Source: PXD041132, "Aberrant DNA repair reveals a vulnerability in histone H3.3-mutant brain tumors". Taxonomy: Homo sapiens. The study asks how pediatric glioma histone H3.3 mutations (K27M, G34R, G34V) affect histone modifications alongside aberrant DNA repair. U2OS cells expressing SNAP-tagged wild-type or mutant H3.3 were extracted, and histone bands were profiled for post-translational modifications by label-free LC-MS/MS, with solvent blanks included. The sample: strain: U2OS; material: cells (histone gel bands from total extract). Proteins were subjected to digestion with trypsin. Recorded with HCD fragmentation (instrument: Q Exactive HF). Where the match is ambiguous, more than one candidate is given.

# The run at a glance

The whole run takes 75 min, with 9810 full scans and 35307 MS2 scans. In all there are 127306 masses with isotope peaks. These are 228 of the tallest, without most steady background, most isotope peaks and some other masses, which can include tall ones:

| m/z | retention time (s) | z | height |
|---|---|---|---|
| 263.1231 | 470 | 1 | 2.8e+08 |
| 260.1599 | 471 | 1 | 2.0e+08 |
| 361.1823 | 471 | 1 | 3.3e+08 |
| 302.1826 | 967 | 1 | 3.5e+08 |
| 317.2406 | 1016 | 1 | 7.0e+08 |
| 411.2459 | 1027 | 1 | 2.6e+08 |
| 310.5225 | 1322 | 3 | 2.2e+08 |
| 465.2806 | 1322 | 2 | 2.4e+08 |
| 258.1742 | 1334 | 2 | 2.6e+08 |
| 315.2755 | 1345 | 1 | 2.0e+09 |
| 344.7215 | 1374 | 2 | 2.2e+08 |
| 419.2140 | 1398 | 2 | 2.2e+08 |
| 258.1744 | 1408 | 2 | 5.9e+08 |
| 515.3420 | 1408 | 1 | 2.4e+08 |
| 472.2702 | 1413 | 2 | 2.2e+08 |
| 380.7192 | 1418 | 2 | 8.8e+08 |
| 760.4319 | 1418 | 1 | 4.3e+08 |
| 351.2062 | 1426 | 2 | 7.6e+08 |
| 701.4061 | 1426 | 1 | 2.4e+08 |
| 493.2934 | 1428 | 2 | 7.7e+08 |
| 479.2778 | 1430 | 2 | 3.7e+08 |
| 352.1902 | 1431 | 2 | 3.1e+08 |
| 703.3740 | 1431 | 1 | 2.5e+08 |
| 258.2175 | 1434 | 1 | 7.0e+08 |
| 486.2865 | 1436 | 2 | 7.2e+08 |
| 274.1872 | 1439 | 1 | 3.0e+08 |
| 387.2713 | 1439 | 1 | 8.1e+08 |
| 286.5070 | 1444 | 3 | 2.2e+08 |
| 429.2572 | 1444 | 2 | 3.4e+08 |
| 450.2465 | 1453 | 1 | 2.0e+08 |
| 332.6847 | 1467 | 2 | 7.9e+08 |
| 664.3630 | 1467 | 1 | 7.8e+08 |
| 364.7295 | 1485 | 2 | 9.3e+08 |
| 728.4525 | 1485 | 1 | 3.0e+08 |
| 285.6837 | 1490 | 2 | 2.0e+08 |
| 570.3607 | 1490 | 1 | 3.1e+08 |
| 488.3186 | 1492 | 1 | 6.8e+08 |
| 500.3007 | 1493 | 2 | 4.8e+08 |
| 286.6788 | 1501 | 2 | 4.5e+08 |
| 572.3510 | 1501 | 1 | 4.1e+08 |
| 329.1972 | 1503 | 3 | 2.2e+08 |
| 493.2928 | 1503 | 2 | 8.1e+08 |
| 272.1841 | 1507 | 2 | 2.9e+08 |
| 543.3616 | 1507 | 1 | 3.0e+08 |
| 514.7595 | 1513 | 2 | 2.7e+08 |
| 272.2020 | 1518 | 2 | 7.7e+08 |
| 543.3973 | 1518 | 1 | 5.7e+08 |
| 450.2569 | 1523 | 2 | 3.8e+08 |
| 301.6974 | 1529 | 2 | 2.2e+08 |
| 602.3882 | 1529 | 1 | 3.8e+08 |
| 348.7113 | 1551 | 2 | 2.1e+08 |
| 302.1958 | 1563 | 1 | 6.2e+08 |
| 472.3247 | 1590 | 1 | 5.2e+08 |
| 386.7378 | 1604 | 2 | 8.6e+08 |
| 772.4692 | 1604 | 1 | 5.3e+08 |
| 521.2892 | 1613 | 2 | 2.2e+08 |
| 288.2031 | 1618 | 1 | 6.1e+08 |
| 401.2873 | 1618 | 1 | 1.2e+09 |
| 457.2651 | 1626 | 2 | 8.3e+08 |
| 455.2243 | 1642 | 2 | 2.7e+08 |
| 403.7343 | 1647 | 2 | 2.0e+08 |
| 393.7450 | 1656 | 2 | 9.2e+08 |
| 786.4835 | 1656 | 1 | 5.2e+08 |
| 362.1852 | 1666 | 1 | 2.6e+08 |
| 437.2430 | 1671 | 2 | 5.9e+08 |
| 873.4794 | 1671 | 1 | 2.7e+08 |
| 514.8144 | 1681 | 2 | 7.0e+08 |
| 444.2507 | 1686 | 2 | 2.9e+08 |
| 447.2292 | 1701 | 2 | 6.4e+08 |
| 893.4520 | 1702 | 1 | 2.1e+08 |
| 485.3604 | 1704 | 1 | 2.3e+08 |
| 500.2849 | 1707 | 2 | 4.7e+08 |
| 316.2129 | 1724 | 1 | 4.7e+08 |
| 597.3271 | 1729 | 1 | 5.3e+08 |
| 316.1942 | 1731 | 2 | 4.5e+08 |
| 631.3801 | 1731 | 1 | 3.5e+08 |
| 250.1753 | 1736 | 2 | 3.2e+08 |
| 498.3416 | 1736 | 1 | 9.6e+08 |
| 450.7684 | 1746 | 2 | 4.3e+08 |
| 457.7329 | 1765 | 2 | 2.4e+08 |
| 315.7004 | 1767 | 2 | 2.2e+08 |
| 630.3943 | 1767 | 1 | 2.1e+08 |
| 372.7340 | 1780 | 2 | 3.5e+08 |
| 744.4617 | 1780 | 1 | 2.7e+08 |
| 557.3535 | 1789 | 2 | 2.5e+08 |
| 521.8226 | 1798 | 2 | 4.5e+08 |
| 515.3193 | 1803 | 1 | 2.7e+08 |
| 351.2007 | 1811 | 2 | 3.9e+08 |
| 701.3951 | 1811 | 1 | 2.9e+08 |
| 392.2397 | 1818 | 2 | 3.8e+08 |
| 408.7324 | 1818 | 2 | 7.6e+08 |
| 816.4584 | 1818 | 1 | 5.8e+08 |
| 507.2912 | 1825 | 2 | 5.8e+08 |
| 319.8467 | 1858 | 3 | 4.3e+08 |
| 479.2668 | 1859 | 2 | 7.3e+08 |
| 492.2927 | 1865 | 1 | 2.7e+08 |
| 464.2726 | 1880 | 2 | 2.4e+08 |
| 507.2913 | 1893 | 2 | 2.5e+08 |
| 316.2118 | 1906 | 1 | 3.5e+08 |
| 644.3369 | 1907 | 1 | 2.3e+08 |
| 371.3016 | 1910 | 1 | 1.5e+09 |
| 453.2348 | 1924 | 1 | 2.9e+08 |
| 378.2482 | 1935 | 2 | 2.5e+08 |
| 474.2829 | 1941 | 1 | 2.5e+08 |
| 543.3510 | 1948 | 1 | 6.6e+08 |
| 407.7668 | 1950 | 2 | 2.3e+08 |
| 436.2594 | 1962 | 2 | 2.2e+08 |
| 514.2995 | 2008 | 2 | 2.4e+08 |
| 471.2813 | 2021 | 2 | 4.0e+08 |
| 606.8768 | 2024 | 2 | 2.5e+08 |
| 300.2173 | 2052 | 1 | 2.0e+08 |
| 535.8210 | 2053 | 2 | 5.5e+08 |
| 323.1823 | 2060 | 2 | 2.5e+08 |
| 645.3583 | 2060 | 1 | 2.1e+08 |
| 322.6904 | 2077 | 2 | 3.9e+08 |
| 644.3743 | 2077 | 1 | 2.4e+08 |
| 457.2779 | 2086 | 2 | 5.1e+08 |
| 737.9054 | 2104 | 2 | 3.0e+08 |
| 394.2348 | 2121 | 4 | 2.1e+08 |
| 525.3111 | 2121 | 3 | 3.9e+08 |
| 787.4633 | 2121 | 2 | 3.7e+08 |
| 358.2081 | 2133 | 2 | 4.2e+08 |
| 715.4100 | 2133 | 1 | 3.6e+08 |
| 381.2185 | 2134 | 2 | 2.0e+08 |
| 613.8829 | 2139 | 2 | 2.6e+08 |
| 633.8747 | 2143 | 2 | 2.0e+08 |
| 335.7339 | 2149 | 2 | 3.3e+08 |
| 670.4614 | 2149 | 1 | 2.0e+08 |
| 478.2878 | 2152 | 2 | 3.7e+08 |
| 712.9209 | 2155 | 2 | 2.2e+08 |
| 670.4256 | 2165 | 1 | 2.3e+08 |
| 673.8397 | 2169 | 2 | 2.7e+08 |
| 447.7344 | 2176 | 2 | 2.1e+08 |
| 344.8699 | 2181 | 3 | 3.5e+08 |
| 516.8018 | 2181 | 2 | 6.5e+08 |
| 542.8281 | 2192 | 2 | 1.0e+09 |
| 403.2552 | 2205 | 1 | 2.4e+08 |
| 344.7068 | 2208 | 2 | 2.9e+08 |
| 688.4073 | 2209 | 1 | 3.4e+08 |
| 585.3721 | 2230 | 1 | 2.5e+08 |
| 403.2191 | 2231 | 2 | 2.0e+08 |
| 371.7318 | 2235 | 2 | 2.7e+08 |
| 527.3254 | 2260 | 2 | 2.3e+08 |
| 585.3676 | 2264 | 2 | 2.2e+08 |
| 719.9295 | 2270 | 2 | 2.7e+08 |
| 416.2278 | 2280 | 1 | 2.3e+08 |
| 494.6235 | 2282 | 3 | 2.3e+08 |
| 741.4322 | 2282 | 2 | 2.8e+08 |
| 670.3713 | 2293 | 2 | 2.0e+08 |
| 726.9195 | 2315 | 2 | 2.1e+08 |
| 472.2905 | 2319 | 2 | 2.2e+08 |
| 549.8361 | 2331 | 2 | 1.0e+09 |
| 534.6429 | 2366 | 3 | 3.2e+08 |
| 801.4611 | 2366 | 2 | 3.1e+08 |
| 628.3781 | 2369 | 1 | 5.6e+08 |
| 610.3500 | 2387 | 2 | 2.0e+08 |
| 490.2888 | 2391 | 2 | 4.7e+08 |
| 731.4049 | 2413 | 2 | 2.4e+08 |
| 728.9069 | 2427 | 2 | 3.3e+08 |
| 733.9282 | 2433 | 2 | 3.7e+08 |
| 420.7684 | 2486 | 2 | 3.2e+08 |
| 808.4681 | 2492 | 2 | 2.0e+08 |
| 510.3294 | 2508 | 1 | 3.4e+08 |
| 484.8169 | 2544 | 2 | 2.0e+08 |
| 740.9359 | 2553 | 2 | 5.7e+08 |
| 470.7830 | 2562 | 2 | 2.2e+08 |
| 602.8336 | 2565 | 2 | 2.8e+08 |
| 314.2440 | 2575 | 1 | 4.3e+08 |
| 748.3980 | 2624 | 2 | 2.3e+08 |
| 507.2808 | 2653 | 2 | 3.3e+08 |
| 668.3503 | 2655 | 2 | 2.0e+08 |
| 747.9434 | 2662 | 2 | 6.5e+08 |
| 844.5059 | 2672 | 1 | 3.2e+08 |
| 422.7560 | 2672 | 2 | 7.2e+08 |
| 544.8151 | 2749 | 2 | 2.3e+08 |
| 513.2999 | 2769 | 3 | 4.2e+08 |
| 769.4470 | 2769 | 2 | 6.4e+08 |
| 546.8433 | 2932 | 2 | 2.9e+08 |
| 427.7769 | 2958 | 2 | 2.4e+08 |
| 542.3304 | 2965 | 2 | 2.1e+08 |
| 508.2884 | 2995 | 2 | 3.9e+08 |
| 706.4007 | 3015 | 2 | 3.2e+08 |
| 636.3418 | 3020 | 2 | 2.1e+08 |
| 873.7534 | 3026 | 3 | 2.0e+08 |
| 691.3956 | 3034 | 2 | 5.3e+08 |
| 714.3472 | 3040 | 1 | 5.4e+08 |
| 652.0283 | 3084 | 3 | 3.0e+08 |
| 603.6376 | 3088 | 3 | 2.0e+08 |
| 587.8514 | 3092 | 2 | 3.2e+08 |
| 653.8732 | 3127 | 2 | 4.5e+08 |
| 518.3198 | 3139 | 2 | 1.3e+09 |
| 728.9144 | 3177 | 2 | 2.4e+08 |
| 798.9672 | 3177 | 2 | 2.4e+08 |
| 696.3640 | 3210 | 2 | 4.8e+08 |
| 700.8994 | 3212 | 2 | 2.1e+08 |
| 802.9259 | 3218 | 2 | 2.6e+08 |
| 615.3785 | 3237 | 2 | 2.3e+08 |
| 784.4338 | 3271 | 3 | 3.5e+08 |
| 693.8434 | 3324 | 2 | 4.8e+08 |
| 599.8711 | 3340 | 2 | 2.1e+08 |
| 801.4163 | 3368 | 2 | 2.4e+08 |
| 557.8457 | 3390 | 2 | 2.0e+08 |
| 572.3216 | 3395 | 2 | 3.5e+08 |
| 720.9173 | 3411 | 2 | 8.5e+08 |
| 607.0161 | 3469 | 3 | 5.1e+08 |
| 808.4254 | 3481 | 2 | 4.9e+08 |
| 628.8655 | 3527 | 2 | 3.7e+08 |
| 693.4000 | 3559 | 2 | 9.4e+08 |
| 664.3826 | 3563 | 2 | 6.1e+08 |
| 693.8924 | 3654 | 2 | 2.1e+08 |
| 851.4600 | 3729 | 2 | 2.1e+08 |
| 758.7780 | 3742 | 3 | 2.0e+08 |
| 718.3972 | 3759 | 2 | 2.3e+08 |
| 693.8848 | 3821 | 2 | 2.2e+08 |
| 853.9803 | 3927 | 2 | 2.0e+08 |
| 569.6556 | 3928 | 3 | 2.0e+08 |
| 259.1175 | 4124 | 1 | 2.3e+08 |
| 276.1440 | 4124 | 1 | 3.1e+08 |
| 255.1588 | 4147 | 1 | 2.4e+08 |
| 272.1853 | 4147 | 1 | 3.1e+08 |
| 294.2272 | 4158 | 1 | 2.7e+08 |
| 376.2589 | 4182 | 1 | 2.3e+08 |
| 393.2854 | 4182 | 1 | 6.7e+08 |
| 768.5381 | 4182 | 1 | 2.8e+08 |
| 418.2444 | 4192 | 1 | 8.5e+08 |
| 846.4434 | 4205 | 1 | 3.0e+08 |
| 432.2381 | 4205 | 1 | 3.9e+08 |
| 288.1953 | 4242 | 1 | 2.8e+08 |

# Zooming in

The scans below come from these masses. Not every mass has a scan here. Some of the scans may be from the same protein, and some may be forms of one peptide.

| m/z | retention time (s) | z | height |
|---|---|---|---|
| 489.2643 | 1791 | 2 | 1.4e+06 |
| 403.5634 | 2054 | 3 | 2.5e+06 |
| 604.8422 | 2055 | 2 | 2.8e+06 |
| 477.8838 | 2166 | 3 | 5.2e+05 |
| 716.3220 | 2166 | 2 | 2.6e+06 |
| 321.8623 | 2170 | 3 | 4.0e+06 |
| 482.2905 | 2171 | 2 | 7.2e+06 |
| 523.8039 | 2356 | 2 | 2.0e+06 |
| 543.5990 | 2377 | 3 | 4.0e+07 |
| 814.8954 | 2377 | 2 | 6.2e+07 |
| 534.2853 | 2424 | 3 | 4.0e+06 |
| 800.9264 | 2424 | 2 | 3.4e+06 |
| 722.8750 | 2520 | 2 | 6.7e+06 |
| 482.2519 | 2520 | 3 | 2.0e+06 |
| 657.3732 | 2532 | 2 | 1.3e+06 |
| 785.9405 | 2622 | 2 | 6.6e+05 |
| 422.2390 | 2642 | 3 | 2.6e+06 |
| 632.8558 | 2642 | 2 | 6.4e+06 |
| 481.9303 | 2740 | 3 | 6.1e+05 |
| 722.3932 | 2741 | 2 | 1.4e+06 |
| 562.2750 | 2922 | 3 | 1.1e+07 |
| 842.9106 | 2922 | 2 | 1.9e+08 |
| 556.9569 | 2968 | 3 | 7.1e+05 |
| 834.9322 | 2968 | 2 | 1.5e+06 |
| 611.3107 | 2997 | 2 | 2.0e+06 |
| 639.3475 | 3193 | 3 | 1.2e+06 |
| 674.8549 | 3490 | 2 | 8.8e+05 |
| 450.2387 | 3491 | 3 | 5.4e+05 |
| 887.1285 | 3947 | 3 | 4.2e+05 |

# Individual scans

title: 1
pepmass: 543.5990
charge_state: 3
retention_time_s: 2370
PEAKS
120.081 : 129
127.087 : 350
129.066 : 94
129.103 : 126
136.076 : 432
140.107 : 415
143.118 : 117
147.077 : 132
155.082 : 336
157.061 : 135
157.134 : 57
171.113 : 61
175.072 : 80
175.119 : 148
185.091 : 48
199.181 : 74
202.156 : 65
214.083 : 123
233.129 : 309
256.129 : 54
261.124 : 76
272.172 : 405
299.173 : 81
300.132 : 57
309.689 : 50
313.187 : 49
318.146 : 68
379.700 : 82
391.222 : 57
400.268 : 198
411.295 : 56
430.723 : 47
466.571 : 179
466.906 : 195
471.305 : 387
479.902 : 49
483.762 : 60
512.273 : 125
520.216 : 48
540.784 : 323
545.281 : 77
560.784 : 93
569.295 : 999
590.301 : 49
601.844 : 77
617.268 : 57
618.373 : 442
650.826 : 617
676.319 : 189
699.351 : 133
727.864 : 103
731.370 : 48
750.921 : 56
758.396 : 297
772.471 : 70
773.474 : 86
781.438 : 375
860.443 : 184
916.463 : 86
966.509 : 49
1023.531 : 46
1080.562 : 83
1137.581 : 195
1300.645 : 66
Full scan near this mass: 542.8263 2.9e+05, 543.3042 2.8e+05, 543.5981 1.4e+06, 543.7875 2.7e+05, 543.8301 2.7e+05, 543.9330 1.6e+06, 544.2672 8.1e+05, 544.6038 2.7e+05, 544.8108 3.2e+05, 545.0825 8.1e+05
Possible sequences: {"SSGPYGGGGQYFAKPR": 0.99}
Annotated peaks: y_1 +R at 175.119 | y_2 +P at 272.172 | y_3 +K at 400.268 | y_4 +A at 471.305 | y_5 +F at 618.373 | y_5++ at 309.689 | y_6 +Y at 781.438 | y_6++ at 391.222 | y_8 +GQ at 966.509 | y_8++ at 483.762 | y_9 +G at 1023.531 | y_9++ at 512.273 | y_10 +G at 1080.562 | y_10++ at 540.784 | y_11 +G at 1137.581 | y_11++ at 569.295 | y_12 +Y at 1300.645 | y_12++ at 650.826 | y_13++ +P at 699.351 | y_13+++ at 466.571 | y_14++ +G at 727.864 | b_2 +SS at 175.072 | y_11-NH3++ at 560.784 | b_2-H2O at 157.061 | b_3-H2O at 214.083 | a_2 at 147.077 | internal-GP-CO at 127.087 | internal-GP at 155.082 | internal-PY-CO at 233.129 | internal-PY at 261.124 | internal-GGGQ at 300.132 | internal-GPY at 318.146 | F immonium at 120.081 | Y immonium at 136.076 | y_13+++ isotope at 466.906

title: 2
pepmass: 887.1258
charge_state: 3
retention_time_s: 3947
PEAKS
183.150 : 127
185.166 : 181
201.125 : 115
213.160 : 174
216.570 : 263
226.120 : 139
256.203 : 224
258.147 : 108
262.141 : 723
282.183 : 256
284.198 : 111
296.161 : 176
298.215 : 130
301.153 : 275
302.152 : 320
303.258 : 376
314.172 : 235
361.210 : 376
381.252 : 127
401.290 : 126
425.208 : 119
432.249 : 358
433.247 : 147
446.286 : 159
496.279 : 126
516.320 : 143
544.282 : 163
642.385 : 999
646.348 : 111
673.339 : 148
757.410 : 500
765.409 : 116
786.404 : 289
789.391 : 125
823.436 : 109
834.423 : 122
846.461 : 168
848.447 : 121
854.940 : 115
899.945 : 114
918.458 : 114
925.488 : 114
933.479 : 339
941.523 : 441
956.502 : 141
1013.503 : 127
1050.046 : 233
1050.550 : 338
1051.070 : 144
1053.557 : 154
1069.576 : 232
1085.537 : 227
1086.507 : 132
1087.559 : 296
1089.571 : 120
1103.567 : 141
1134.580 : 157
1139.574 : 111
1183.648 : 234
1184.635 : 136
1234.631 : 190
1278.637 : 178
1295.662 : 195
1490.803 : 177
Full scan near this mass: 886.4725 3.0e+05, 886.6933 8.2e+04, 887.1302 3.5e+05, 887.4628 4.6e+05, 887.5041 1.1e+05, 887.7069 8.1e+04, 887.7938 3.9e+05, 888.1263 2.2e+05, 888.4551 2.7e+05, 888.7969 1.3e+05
Possible sequences: {"VLMEK[Propionyl]EFPGFLENQK[Propionyl]DPLAVDK": 0.85}
Annotated peaks: y_2 +DK at 262.141 | y_3 +V at 361.210 | y_4 +A at 432.249 | y_6 +PL at 642.385 | y_7 +D at 757.410 | y_8 +K[Propionyl] at 941.523 | y_9 +Q at 1069.576 | y_10 +N at 1183.648 | b_2 +VL at 213.160 | b_6 at 786.404 | b_7 +F at 933.479 | b_9 +PG at 1087.559 | b_9++ at 544.282 | b_10 +F at 1234.631 | y_11-NH3 at 1295.662 | y_15-H2O++ at 854.940 | b_8-NH3 at 1013.503 | a_2 at 185.166 | internal-PLA at 282.183 | internal-LAV at 284.198 | internal-EK[Propionyl]-H2O at 296.161 | internal-FPG at 302.152 | internal-EK[Propionyl] at 314.172 | internal-PLAV at 381.252 | internal-PLAVD at 496.279

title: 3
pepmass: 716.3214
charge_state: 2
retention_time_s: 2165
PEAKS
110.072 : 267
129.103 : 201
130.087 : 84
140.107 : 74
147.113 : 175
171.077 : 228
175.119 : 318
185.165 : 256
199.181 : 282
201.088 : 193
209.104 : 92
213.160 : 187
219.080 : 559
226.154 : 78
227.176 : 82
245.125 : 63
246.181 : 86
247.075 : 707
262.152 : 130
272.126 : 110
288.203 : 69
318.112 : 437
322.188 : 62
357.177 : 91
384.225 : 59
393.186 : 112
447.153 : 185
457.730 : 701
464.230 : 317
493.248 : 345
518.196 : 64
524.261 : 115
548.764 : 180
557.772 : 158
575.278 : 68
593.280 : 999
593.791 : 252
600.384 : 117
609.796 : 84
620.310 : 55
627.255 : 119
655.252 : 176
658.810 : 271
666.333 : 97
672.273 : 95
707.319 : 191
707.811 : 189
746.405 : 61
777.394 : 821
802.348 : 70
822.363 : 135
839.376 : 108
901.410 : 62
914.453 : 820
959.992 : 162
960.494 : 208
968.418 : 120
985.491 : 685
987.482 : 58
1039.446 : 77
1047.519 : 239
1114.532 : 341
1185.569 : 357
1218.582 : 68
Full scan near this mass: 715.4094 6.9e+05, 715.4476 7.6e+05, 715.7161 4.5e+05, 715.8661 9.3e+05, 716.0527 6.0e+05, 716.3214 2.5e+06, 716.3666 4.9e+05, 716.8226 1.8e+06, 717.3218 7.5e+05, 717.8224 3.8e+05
Possible sequences: {"DMAEAHK[Propionyl]EAMSR": 0.90}
Annotated peaks: y_1 +R at 175.119 | y_2 +S at 262.152 | y_4 +AM at 464.230 | y_6 +K[Propionyl]E at 777.394 | y_7 +H at 914.453 | y_7++ at 457.730 | y_8 +A at 985.491 | y_8++ at 493.248 | y_9 +E at 1114.532 | y_9++ at 557.772 | y_10 +A at 1185.569 | y_11++ +M at 658.810 | b_2 +DM at 247.075 | b_3 +A at 318.112 | b_4 +E at 447.153 | b_5 +A at 518.196 | b_6 +H at 655.252 | b_7 +K[Propionyl] at 839.376 | b_8 +E at 968.418 | b_9 +A at 1039.446 | y_2-NH3 at 245.125 | y_9-H2O++ at 548.764 | a_2 at 219.080 | a_6 at 627.255 | prec-H2O++ at 707.319 | prec-NH3++ at 707.811 | internal-AE at 201.088 | internal-AH at 209.104 | internal-AEA at 272.126 | internal-HK[Propionyl] at 322.188 | H immonium at 110.072

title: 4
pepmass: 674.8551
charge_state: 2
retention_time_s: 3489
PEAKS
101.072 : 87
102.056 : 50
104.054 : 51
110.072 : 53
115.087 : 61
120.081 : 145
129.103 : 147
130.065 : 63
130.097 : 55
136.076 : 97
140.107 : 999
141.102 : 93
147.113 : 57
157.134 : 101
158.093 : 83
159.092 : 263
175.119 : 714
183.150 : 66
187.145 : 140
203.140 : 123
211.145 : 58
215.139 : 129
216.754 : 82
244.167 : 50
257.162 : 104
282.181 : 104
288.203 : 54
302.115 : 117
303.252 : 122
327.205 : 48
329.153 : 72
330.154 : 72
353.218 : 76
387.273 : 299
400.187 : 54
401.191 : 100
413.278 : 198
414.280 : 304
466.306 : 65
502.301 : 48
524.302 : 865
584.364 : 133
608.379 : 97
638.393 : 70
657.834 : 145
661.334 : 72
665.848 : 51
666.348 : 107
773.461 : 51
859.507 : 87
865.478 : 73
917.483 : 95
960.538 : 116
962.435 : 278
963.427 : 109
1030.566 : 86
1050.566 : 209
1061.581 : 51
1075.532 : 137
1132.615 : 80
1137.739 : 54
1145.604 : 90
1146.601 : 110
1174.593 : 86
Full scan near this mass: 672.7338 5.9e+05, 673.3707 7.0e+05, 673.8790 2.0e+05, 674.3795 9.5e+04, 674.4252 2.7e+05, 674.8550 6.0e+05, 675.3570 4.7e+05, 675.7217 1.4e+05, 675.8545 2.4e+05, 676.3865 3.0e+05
Possible sequences: {"WDLFREDLVR": 0.99}
Annotated peaks: y_1 +R at 175.119 | y_3 +LV at 387.273 | y_4 +D at 502.301 | y_8++ at 524.302 | b_2 +WD at 302.115 | b_7 at 962.435 | b_8 +L at 1075.532 | b_9 +V at 1174.593 | y_1-NH3 at 158.093 | y_2-NH3 at 257.162 | y_7-NH3 at 917.483 | y_8-NH3 at 1030.566 | y_9-NH3 at 1145.604 | a_9 at 1146.601 | prec-H2O++ at 665.848 | prec-NH3++ at 666.348 | E immonium at 102.056 | F immonium at 120.081 | W immonium at 159.092

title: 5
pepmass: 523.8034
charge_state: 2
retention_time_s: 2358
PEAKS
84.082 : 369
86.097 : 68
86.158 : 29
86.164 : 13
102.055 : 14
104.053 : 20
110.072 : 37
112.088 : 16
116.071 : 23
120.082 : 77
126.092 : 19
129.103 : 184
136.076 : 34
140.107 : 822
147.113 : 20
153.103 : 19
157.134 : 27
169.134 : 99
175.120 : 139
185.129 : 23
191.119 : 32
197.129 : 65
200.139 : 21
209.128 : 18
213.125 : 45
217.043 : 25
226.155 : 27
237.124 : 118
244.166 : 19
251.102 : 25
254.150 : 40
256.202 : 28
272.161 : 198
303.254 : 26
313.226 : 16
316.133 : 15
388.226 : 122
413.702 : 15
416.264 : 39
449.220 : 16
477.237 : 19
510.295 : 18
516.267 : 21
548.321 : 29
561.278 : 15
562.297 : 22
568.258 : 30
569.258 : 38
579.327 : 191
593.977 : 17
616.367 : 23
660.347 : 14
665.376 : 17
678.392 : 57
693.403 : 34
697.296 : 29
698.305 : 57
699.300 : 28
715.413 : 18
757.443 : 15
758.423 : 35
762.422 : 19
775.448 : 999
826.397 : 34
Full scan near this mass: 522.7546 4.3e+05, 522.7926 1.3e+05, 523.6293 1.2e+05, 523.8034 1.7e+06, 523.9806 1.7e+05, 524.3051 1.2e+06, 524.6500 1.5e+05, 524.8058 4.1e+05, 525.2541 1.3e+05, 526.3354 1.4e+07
Possible sequences: {"SK[Propionyl]PVYGK[Propionyl]R": 0.90}
Annotated peaks: y_1 +R at 175.120 | y_3 +GK[Propionyl] at 416.264 | y_4 +Y at 579.327 | y_5 +V at 678.392 | y_6 +P at 775.448 | y_6++ at 388.226 | b_2 +SK[Propionyl] at 272.161 | y_4-NH3 at 562.297 | y_6-NH3 at 758.423 | b_2-H2O at 254.150 | a_2 at 244.166 | R-NH3 immonium at 112.088 | Y immonium at 136.076

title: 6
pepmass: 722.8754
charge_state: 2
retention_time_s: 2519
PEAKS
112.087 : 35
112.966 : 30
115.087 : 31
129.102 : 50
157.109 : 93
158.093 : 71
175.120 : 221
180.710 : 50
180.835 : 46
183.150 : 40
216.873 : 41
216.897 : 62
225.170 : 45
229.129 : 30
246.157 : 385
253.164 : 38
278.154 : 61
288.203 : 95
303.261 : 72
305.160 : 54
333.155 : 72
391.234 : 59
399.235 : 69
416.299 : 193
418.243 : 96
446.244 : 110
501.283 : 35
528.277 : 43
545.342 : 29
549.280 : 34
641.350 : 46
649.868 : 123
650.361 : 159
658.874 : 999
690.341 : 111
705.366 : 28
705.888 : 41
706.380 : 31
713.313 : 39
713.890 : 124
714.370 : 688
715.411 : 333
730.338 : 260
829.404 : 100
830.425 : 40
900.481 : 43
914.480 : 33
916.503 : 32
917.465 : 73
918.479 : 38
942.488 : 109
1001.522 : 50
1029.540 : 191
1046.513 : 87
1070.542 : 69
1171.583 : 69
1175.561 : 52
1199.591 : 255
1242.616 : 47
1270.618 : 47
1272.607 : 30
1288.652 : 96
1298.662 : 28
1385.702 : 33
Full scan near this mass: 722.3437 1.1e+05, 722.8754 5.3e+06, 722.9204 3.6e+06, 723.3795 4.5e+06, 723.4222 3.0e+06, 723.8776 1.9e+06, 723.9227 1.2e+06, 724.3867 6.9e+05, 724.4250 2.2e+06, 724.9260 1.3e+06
Possible sequences: {"RLEESDVLQEAR": 0.99}
Annotated peaks: y_1 +R at 175.120 | y_2 +A at 246.157 | y_6 at 715.411 | y_7 +D at 830.425 | y_8 +S at 917.465 | y_9 +E at 1046.513 | y_10 +E at 1175.561 | y_11 +L at 1288.652 | b_3 +RLE at 399.235 | b_4 +E at 528.277 | b_6 +SD at 730.338 | b_7 +V at 829.404 | b_8 +L at 942.488 | b_9 +Q at 1070.542 | b_10 +E at 1199.591 | b_11 +A at 1270.618 | y_1-H2O at 157.109 | y_1-NH3 at 158.093 | y_2-NH3 at 229.129 | b_2-NH3 at 253.164 | b_6-NH3 at 713.313 | prec-NH3++ at 714.370 | R-NH3 immonium at 112.087

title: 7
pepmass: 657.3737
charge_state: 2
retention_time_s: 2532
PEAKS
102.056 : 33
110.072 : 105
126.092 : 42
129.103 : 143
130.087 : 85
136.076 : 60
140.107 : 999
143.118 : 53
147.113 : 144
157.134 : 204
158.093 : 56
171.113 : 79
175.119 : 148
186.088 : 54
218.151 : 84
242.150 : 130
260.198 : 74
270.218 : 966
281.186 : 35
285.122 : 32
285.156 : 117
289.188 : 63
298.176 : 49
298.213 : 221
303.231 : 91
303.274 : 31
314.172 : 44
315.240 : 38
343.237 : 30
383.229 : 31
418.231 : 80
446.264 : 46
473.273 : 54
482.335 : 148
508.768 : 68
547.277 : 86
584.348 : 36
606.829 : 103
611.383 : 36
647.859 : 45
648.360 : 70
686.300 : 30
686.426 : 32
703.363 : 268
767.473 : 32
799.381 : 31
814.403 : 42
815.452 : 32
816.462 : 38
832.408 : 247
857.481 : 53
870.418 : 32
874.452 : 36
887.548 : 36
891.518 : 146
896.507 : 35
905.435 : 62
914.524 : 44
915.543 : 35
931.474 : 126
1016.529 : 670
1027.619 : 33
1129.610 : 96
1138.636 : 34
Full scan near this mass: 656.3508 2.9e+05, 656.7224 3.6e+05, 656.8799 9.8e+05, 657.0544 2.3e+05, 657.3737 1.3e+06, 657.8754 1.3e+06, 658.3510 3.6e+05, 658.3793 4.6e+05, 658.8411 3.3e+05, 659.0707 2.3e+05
Possible sequences: {"K[Propionyl]IK[Propionyl]EGVEEAAK": 0.90}
Annotated peaks: y_1 +K at 147.113 | y_2 +A at 218.151 | y_3 +A at 289.188 | y_4 +E at 418.231 | y_5 +E at 547.277 | y_7 +GV at 703.363 | y_8 +E at 832.408 | y_9 +K[Propionyl] at 1016.529 | y_9++ at 508.768 | y_10 +I at 1129.610 | b_2 +K[Propionyl]I at 298.213 | b_3 +K[Propionyl] at 482.335 | b_4 +E at 611.383 | b_6 +GV at 767.473 | b_7 +E at 896.507 | y_1-H2O at 129.103 | y_1-NH3 at 130.087 | y_8-H2O at 814.403 | b_2-NH3 at 281.186 | a_1 at 157.134 | a_2 at 270.218 | prec-H2O++ at 648.360 | internal-K[Propionyl]E at 314.172 | E immonium at 102.056

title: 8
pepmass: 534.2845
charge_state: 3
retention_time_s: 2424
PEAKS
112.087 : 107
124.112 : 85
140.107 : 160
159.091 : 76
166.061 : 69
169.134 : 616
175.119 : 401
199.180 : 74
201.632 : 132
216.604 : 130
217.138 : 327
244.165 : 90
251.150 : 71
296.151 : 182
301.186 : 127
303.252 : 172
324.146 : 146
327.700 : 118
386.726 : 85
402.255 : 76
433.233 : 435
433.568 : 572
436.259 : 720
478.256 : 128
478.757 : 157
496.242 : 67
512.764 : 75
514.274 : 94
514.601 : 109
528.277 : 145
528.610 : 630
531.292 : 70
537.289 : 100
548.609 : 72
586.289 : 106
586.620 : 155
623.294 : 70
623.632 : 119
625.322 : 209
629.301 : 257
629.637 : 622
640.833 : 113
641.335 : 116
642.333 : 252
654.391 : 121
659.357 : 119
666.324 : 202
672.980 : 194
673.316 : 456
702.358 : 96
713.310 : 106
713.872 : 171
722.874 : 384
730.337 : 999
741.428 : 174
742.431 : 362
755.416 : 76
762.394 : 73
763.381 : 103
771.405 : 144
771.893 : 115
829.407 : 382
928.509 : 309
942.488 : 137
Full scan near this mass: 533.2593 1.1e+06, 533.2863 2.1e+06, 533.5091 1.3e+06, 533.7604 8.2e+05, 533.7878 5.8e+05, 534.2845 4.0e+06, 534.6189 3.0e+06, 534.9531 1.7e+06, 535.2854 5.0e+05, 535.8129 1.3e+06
Compared with scan 6, the neutral mass is about 156.10 Da heavier. Shared peaks include that scan's b_4, b_6, b_7, b_8 and y_1. Moved by the same mass: scan 6's y_2 to 402.255 (y_3 here).
Possible sequences: {"RLEESDVLQEARR": 0.99}
Annotated peaks: y_1 +R at 175.119 | y_3 +AR at 402.255 | y_3++ at 201.632 | y_5 +QE at 659.357 | y_6++ +L at 386.726 | y_7++ +V at 436.259 | y_9++ +SD at 537.289 | y_11++ +EE at 666.324 | y_12++ +L at 722.874 | b_4 at 528.277 | b_6 +SD at 730.337 | b_7 +V at 829.407 | b_8 +L at 942.488 | b_12++ at 713.872 | y_4-NH3 at 514.274 | y_5-NH3 at 642.333 | y_6-NH3 at 755.416 | b_6-NH3 at 713.310 | prec-NH3+++ at 528.610 | R-NH3 immonium at 112.087

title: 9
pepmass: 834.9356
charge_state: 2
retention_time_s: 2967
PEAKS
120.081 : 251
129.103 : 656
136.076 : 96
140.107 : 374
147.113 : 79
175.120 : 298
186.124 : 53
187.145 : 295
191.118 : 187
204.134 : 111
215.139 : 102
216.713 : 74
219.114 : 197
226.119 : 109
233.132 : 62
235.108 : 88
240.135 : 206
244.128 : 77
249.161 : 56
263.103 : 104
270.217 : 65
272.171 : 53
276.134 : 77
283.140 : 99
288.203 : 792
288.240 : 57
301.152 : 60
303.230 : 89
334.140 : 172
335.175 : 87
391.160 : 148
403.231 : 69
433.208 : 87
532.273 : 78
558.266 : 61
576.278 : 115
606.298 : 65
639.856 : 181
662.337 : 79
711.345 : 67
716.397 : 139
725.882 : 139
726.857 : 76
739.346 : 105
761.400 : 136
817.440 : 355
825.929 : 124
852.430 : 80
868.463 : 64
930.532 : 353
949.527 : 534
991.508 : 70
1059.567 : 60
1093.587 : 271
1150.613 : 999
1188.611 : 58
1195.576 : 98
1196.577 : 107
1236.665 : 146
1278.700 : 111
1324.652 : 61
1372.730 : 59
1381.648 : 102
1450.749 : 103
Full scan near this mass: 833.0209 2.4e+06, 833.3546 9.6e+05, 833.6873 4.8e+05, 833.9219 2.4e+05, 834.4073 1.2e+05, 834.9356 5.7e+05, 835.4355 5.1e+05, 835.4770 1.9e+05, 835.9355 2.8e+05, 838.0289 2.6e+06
Possible sequences: {"FAGDKGYLTK[Propionyl]EDLR": 0.90}
Annotated peaks: y_1 +R at 175.120 | y_2 +L at 288.203 | y_3 +D at 403.231 | y_4 +E at 532.273 | y_5 +K[Propionyl] at 716.397 | y_6 +T at 817.440 | y_7 +L at 930.532 | y_8 +Y at 1093.587 | y_9 +G at 1150.613 | y_10 +K at 1278.700 | y_10++ at 639.856 | y_12 +GD at 1450.749 | y_12++ at 725.882 | y_13++ +A at 761.400 | b_2 +FA at 219.114 | b_3 +G at 276.134 | b_4 +D at 391.160 | b_6 +KG at 576.278 | b_7 +Y at 739.346 | b_8 +L at 852.430 | b_12 at 1381.648 | b_6-H2O at 558.266 | a_2 at 191.118 | a_7 at 711.345 | prec-H2O++ at 825.929 | internal-KG at 186.124 | internal-LT-CO at 187.145 | internal-LT at 215.139 | internal-DK at 244.128 | internal-GDK at 301.152 | F immonium at 120.081 | Y immonium at 136.076

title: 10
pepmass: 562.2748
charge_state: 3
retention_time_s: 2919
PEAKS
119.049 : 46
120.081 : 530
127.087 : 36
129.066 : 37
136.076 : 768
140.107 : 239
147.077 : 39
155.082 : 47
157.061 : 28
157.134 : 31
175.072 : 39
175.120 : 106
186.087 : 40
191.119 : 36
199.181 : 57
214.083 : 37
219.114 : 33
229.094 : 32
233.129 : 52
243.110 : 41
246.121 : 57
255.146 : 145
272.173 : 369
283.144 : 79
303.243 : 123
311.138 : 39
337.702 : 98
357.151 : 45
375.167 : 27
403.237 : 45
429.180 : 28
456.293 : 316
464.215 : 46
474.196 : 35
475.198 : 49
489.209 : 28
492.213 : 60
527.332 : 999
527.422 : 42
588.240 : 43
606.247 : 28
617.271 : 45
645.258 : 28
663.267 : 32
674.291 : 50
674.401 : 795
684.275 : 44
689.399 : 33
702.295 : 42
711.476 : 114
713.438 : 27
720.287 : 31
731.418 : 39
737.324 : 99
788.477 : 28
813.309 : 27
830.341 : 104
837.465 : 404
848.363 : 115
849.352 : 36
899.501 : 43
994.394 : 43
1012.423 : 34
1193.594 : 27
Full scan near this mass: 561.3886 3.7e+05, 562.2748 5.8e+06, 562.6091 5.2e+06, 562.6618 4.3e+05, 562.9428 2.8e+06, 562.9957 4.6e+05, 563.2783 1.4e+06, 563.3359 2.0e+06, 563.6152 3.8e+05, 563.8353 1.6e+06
Compared with scan 1, this peptide measures about 56.03 Da heavier. Recurring here: that scan's b_2, y_1 and y_2. Moved by the same mass, divided by the ion's charge: that scan's y_3 to 456.293, y_4 to 527.332, y_5 to 674.401, y_5++ to 337.702, y_6 to 837.465.
Possible sequences: {"SSGPYGGGGQYFAK[Propionyl]PR": 0.90}
Annotated peaks: y_1 +R at 175.120 | y_2 +P at 272.173 | y_3 +K[Propionyl] at 456.293 | y_4 +A at 527.332 | y_5 +F at 674.401 | y_5++ at 337.702 | y_6 +Y at 837.465 | y_11 at 1193.594 | b_2 +SS at 175.072 | b_5 +GPY at 492.213 | b_7 +GG at 606.247 | b_8 +G at 663.267 | b_9 +G at 720.287 | b_10 +Q at 848.363 | y_2-NH3 at 255.146 | b_2-H2O at 157.061 | b_3-H2O at 214.083 | b_4-H2O at 311.138 | b_5-H2O at 474.196 | b_7-H2O at 588.240 | b_8-H2O at 645.258 | b_9-H2O at 702.295 | b_10-H2O at 830.341 | b_11-NH3 at 994.394 | a_2 at 147.077 | a_5 at 464.215 | internal-GP-CO at 127.087 | internal-GP at 155.082 | internal-GQ at 186.087 | internal-FA-CO at 191.119 | internal-FA at 219.114 | internal-GGGG at 229.094 | internal-GGQ at 243.110 | internal-GPYG at 375.167 | internal-FAK[Propionyl] at 403.237 | internal-PYGGGG at 489.209 | F immonium at 120.081 | Y immonium at 136.076

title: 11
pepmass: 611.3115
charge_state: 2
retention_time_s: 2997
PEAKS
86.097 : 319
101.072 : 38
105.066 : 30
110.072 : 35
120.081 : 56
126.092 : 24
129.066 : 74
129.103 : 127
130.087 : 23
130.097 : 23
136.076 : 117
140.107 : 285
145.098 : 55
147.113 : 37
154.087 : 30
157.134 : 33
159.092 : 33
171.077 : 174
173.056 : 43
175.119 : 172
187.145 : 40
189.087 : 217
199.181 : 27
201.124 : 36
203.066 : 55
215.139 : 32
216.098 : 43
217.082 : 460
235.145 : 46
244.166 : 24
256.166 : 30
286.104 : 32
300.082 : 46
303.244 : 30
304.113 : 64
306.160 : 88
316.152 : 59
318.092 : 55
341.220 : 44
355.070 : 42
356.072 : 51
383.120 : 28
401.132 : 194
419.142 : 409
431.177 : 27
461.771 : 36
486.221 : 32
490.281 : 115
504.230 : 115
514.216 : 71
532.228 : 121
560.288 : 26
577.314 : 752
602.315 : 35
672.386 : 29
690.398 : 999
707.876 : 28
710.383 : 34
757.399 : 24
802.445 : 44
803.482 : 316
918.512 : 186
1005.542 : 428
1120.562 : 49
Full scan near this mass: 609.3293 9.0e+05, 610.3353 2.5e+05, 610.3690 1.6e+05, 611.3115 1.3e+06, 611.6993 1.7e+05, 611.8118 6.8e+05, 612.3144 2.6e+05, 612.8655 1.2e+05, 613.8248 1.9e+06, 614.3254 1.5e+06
Possible sequences: {"TDSDIISK[Propionyl]MR": 0.90}
Annotated peaks: y_1 +R at 175.119 | y_2 +M at 306.160 | y_3 +K[Propionyl] at 490.281 | y_4 +S at 577.314 | y_5 +I at 690.398 | y_6 +I at 803.482 | y_7 +D at 918.512 | y_8 +S at 1005.542 | y_9 +D at 1120.562 | b_2 +TD at 217.082 | b_3 +S at 304.113 | b_4 +D at 419.142 | b_5 +I at 532.228 | y_4-NH3 at 560.288 | y_5-H2O at 672.386 | b_3-H2O at 286.104 | b_4-H2O at 401.132 | b_5-H2O at 514.216 | a_2 at 189.087 | a_5 at 504.230 | internal-IS at 201.124 | internal-DS at 203.066 | internal-DSD-H2O at 300.082 | internal-SDI at 316.152 | internal-DSD at 318.092 | internal-DSDI at 431.177 | L/I immonium at 86.097

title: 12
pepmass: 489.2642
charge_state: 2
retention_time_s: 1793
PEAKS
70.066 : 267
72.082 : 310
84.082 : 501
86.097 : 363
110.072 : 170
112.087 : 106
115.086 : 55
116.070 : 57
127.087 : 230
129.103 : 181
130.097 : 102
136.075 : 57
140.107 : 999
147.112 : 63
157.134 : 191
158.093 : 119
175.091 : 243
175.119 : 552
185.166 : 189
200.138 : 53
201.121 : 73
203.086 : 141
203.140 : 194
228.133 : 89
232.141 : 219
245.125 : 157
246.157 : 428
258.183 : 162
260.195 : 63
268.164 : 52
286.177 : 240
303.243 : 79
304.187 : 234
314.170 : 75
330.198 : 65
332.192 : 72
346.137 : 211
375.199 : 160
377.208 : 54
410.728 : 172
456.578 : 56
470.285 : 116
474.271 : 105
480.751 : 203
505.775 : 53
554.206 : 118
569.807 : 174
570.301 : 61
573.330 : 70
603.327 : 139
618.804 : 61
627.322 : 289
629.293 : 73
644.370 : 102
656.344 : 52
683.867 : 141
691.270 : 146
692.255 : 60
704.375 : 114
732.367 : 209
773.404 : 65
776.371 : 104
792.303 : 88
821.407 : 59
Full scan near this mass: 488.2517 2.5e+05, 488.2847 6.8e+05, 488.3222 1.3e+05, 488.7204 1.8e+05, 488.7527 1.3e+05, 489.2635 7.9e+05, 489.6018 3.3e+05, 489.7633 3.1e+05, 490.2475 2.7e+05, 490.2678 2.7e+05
Possible sequences: {"K[Propionyl]FRDEAR": 0.85}
Annotated peaks: y_1 +R at 175.119 | y_2 +A at 246.157 | y_3 +E at 375.199 | b_4 at 603.327 | b_5 +E at 732.367 | y_1-NH3 at 158.093 | y_6-NH3 at 776.371 | b_3-H2O at 470.285 | a_1 at 157.134 | a_5 at 704.375 | prec-NH3++ at 480.751 | R-NH3 immonium at 112.087

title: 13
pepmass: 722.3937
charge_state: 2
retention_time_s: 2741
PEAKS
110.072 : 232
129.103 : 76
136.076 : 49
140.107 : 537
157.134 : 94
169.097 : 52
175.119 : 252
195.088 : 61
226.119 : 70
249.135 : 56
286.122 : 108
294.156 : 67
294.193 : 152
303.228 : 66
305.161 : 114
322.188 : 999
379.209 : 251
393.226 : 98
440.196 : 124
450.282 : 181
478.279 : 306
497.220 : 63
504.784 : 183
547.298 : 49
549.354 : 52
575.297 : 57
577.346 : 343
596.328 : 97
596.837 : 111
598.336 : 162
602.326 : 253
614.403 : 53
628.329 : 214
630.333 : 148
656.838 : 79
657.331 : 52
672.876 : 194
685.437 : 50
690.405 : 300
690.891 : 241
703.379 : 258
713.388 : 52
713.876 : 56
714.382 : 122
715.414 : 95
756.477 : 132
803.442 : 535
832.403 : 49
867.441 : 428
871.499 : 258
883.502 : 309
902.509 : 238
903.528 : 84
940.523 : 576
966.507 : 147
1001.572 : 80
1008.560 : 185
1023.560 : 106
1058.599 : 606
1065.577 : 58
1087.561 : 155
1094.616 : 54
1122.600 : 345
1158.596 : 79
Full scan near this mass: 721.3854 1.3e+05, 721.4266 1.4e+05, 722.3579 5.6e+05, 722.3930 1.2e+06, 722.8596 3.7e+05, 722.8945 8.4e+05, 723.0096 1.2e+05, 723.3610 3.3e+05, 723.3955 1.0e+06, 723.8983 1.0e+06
Possible sequences: {"K[Propionyl]HGVVPLATYM[Oxidation]R": 0.90}
Annotated peaks: y_1 +R at 175.119 | y_7 at 867.441 | y_8 +V at 966.507 | y_9 +V at 1065.577 | y_10 +G at 1122.600 | y_11++ +H at 630.333 | b_2 +K[Propionyl]H at 322.188 | b_3 +G at 379.209 | b_4 +V at 478.279 | b_5 +V at 577.346 | y_7-CH4SO at 803.442 | y_8-CH4SO at 902.509 | y_10-CH4SO at 1058.599 | y_11-CH4SO++ at 598.336 | b_2-NH3 at 305.161 | a_1 at 157.134 | a_2 at 294.193 | a_4 at 450.282 | a_5 at 549.354 | prec-H2O++ at 713.388 | prec-NH3++ at 713.876 | internal-HGV at 294.156 | internal-HGVV at 393.226 | H immonium at 110.072 | Y immonium at 136.076

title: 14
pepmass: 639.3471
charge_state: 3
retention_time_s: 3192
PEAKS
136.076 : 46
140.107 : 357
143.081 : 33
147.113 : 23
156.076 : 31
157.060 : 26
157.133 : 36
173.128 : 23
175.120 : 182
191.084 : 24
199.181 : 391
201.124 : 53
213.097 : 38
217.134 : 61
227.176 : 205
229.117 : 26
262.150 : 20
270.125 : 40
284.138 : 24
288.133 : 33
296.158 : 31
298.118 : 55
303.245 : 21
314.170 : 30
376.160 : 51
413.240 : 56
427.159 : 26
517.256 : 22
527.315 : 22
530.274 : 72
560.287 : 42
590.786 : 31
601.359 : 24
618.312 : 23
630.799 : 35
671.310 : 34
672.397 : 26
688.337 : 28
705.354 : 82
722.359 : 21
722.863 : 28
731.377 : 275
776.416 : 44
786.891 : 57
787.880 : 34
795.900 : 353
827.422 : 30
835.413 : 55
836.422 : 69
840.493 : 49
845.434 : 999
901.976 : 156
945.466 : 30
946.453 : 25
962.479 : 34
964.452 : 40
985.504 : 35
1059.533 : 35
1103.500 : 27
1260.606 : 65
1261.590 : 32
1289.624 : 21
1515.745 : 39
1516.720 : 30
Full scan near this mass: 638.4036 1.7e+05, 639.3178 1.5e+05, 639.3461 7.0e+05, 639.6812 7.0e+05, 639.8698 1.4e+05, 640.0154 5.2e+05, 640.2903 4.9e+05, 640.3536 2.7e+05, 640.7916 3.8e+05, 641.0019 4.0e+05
Possible sequences: {"IIVEK[Propionyl]PFGRDLQSSDR": 0.90}
Annotated peaks: y_1 +R at 175.120 | y_6 at 705.354 | y_9++ +GRD at 517.256 | y_10++ +F at 590.786 | y_12++ +K[Propionyl]P at 731.377 | y_13++ +E at 795.900 | y_14++ +V at 845.434 | y_15++ +I at 901.976 | b_2 +II at 227.176 | y_11-NH3 at 1260.606 | y_11-NH3++ at 630.799 | y_12-NH3++ at 722.863 | y_13-H2O++ at 786.891 | y_14-H2O++ at 836.422 | a_2 at 199.181 | internal-VE-CO at 201.124 | internal-VE at 229.117 | internal-EK[Propionyl] at 314.170 | internal-VEK[Propionyl] at 413.240

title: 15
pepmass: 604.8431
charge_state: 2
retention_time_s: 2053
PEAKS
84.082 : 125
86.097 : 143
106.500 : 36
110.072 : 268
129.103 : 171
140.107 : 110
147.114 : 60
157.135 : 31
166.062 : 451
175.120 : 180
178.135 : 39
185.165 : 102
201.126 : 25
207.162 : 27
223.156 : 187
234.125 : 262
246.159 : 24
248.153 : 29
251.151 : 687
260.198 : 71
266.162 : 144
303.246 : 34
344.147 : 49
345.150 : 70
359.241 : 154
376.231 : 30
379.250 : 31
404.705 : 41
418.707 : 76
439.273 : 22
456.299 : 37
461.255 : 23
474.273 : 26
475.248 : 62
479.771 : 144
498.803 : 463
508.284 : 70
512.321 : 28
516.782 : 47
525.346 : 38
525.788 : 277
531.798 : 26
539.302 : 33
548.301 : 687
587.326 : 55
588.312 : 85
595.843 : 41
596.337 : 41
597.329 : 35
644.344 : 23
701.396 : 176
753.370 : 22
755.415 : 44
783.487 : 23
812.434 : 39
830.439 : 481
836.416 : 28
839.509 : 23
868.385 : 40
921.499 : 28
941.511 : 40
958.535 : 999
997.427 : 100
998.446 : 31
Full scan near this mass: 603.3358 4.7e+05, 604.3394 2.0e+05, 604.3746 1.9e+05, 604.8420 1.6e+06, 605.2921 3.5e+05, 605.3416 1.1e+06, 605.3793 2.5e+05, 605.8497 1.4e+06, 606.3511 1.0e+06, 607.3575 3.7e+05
Possible sequences: {"IHKELNDLAR": 0.99}
Annotated peaks: y_1 +R at 175.120 | y_2 +A at 246.159 | y_3 +L at 359.241 | y_4 +D at 474.273 | y_5 +N at 588.312 | y_6 +L at 701.396 | y_7 +E at 830.439 | y_8 +K at 958.535 | y_8++ at 479.771 | y_9++ +H at 548.301 | b_2 +IH at 251.151 | b_3 +K at 379.250 | b_4 +E at 508.284 | y_7-H2O at 812.434 | y_8-NH3 at 941.511 | a_2 at 223.156 | prec-H2O++ at 595.843 | internal-HK at 266.162 | K-NH3 immonium at 84.082 | L/I immonium at 86.097 | H immonium at 110.072

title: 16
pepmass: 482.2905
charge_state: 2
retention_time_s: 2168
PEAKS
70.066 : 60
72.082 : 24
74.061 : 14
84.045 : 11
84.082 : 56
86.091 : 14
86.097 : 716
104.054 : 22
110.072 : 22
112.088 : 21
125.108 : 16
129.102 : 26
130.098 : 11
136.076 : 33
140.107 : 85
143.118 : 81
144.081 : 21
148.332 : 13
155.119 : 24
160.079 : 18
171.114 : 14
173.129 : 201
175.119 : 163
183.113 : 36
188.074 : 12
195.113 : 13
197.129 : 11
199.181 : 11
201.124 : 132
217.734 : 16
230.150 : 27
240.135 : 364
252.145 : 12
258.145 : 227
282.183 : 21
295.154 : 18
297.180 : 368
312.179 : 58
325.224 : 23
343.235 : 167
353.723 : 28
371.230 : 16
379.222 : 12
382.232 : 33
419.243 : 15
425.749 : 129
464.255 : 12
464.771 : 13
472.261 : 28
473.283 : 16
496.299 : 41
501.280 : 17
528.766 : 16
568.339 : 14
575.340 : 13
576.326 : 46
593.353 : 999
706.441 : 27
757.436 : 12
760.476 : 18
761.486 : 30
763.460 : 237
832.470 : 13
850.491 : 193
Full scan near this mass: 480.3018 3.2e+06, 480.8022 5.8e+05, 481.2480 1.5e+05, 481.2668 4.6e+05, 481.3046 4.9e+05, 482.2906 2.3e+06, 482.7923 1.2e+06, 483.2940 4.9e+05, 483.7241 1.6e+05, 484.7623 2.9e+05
Possible sequences: {"LSGLPK[Propionyl]HR": 0.90}
Annotated peaks: y_1 +R at 175.119 | y_2 +H at 312.179 | y_3 +K[Propionyl] at 496.299 | y_4 +P at 593.353 | y_4++ at 297.180 | y_5 +L at 706.441 | y_5++ at 353.723 | y_6 +G at 763.460 | y_6++ at 382.232 | y_7 +S at 850.491 | y_7++ at 425.749 | b_2 +LS at 201.124 | b_3 +G at 258.145 | b_4 +L at 371.230 | y_2-NH3 at 295.154 | y_4-H2O at 575.340 | y_4-NH3 at 576.326 | b_2-H2O at 183.113 | b_3-H2O at 240.135 | a_2 at 173.129 | a_3 at 230.150 | a_4 at 343.235 | prec-H2O++ at 473.283 | internal-GL-CO at 143.118 | internal-GL at 171.114 | internal-PK[Propionyl] at 282.183 | internal-PK[Propionyl]H at 419.243 | P immonium at 70.066 | L/I immonium at 86.097 | H immonium at 110.072 | R-NH3 immonium at 112.088

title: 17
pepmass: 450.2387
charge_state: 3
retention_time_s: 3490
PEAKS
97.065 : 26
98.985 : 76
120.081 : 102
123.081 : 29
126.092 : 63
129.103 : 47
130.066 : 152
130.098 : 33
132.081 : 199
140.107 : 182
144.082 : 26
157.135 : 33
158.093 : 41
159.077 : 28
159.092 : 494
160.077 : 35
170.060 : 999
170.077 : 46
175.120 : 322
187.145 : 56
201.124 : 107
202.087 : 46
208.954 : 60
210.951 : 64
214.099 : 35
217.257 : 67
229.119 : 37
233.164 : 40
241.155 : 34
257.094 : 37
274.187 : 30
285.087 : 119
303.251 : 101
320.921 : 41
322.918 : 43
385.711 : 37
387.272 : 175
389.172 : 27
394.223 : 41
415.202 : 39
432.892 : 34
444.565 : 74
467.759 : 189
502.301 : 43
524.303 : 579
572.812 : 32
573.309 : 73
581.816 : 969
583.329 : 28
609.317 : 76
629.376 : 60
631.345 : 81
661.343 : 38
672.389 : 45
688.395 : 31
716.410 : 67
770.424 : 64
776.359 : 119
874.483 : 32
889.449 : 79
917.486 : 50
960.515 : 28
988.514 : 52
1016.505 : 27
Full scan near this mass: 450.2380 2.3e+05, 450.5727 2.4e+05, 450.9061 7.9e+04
Same neutral mass as scan 4, at another charge and at about the same time. Recurring here: scan 4's y_1, y_3, y_4 and y_8++.
Possible sequences: {"WDLFREDLVR": 0.99}
Annotated peaks: y_1 +R at 175.120 | y_2 +V at 274.187 | y_3 +L at 387.272 | y_4 +D at 502.301 | y_5 +E at 631.345 | y_6++ +R at 394.223 | y_7++ +F at 467.759 | y_8++ +L at 524.303 | y_9++ +D at 581.816 | b_3 +WDL at 415.202 | y_1-NH3 at 158.093 | y_6-NH3 at 770.424 | y_6-NH3++ at 385.711 | y_7-NH3 at 917.486 | y_9-H2O++ at 572.812 | y_9-NH3++ at 573.309 | prec-NH3+++ at 444.565 | internal-DL-CO at 201.124 | internal-DL at 229.119 | F immonium at 120.081 | W immonium at 159.092

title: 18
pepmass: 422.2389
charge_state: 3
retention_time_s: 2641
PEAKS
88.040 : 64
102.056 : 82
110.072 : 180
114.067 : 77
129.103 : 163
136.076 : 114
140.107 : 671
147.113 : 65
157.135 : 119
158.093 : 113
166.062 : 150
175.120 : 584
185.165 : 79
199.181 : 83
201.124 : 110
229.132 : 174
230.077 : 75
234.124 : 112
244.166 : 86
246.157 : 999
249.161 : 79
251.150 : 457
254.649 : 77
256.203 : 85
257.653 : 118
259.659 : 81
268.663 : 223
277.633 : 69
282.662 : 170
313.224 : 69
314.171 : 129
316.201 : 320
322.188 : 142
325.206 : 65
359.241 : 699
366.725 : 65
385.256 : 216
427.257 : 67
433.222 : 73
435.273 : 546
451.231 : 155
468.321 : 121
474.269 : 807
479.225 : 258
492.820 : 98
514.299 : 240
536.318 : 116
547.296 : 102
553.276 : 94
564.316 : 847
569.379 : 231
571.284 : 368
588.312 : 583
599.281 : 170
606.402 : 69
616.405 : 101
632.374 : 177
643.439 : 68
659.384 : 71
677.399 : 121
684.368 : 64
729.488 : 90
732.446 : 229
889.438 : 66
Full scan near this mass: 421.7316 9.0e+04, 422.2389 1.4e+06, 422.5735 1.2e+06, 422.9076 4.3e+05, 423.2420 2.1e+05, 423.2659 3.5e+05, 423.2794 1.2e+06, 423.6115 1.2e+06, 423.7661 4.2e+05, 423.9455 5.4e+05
Relative to scan 15, the neutral mass is about 56.02 Da heavier. Shared peaks include scan 15's b_2, y_1, y_2, y_3, y_4 and y_5. Shifted by that mass: that scan's b_3 to 435.273, b_4 to 564.316.
Possible sequences: {"IHK[Propionyl]ELNDLAR": 0.90}
Annotated peaks: y_1 +R at 175.120 | y_2 +A at 246.157 | y_3 +L at 359.241 | y_4 +D at 474.269 | y_5 +N at 588.312 | b_2 +IH at 251.150 | b_3 +K[Propionyl] at 435.273 | b_4 +E at 564.316 | b_4++ at 282.662 | b_5 +L at 677.399 | y_1-NH3 at 158.093 | y_2-NH3 at 229.132 | y_5-NH3 at 571.284 | y_6-NH3 at 684.368 | b_5-H2O at 659.384 | b_7-NH3 at 889.438 | a_4 at 536.318 | internal-ND at 230.077 | internal-K[Propionyl]E at 314.171 | internal-HK[Propionyl] at 322.188 | internal-K[Propionyl]EL at 427.257 | internal-HK[Propionyl]E-H2O at 433.222 | internal-HK[Propionyl]E at 451.231 | D immonium at 88.040 | E immonium at 102.056 | H immonium at 110.072

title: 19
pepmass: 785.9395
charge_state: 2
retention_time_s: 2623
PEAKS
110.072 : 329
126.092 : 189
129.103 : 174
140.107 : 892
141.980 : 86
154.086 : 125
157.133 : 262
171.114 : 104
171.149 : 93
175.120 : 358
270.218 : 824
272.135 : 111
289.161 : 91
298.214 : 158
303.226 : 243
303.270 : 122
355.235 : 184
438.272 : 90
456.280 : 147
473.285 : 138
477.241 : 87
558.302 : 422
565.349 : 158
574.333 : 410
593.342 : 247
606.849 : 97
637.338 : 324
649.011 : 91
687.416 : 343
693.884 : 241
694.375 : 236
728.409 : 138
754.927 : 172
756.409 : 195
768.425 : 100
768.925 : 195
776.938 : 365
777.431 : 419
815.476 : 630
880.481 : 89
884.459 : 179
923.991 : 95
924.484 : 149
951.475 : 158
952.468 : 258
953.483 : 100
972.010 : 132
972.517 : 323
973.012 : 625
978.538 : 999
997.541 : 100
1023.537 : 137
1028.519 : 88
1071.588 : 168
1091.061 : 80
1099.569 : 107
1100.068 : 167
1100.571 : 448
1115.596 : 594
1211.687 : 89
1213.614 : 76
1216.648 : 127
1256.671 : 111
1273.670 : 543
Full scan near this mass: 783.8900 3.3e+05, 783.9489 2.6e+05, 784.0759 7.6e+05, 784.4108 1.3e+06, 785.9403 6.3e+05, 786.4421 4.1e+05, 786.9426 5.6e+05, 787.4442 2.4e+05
Possible sequences: {"K[Propionyl]LGTHYQITK[Propionyl]NR": 0.80, "[Propionyl]-KLGTHYQITK[Propionyl]NR": 0.10}
Same sequence; the site is what is uncertain.
Annotated peaks for the first candidate: y_1 +R at 175.120 | y_2 +N at 289.161 | y_3 +K[Propionyl] at 473.285 | y_4 +T at 574.333 | y_5 +I at 687.416 | y_6 +Q at 815.476 | y_7 +Y at 978.538 | y_8 +H at 1115.596 | y_8++ at 558.302 | y_9 +T at 1216.648 | y_10 +G at 1273.670 | y_10++ at 637.338 | y_11++ +L at 693.884 | b_2 +K[Propionyl]L at 298.214 | b_3 +G at 355.235 | b_4 +T at 456.280 | b_5 +H at 593.342 | b_6 +Y at 756.409 | b_7 +Q at 884.459 | b_8 +I at 997.541 | y_2-NH3 at 272.135 | b_4-H2O at 438.272 | a_1 at 157.133 | a_2 at 270.218 | a_5 at 565.349 | a_6 at 728.409 | prec-H2O++ at 776.938 | prec-NH3++ at 777.431 | internal-LG at 171.114 | H immonium at 110.072

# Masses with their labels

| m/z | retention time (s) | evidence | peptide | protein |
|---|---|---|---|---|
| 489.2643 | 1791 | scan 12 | K[Propionyl]FRDEAR | TIMM44 |
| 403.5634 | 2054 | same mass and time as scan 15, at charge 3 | IHKELNDLAR | UBE2D2 |
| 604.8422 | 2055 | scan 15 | IHKELNDLAR | UBE2D2 |
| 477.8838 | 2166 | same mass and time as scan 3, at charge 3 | DMAEAHK[Propionyl]EAMSR | PSMD9 |
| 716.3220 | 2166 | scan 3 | DMAEAHK[Propionyl]EAMSR | PSMD9 |
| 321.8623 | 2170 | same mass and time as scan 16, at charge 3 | LSGLPK[Propionyl]HR | LDHB |
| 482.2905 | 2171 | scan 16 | LSGLPK[Propionyl]HR | LDHB |
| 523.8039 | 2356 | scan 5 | SK[Propionyl]PVYGK[Propionyl]R | KYAT3 |
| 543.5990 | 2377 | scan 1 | SSGPYGGGGQYFAKPR | HNRNPA1 |
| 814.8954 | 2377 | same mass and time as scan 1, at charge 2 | SSGPYGGGGQYFAKPR | HNRNPA1 |
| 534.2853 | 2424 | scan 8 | RLEESDVLQEARR | TIMM44 |
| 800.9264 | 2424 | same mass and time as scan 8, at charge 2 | RLEESDVLQEARR | TIMM44 |
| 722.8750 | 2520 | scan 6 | RLEESDVLQEAR | TIMM44 |
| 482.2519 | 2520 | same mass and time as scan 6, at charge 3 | RLEESDVLQEAR | TIMM44 |
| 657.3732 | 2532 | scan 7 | K[Propionyl]IK[Propionyl]EGVEEAAK | TIMM44 |
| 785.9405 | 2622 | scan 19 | K[Propionyl]LGTHYQITK[Propionyl]NR (site uncertain) | POGLUT1 |
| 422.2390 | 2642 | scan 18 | IHK[Propionyl]ELNDLAR | UBE2D2 |
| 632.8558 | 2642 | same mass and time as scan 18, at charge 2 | IHK[Propionyl]ELNDLAR | UBE2D2 |
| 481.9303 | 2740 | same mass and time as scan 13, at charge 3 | K[Propionyl]HGVVPLATYM[Oxidation]R | RPL21 |
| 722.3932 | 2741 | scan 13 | K[Propionyl]HGVVPLATYM[Oxidation]R | RPL21 |
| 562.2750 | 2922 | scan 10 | SSGPYGGGGQYFAK[Propionyl]PR | HNRNPA1 |
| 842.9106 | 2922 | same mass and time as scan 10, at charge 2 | SSGPYGGGGQYFAK[Propionyl]PR | HNRNPA1 |
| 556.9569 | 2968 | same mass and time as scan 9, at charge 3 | FAGDKGYLTK[Propionyl]EDLR | S100A10 |
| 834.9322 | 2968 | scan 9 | FAGDKGYLTK[Propionyl]EDLR | S100A10 |
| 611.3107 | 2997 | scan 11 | TDSDIISK[Propionyl]MR | SNRPB2 |
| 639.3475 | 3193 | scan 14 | IIVEK[Propionyl]PFGRDLQSSDR | G6PD |
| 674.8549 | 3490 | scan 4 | WDLFREDLVR | POGLUT1 |
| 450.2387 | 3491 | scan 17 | WDLFREDLVR | POGLUT1 |
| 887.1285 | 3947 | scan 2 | VLMEK[Propionyl]EFPGFLENQK[Propionyl]DPLAVDK | S100A10 |

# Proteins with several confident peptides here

- Scans 2 and 9: 2 peptides of Protein S100-A10 (S100A10, P60903). These scans cover residues 19-54 of its 97 residues.
- Scans 4, 17 and 19: 2 peptides of Protein O-glucosyltransferase 1 (POGLUT1, Q8NBL1). These scans cover residues 84-95 and 184-193 of its 392 residues.
- Scans 6, 7, 8 and 12: 4 peptides of Mitochondrial import inner membrane translocase subunit TIM44 (TIMM44, O43615). These scans cover residues 83-102 and 144-154 of its 452 residues.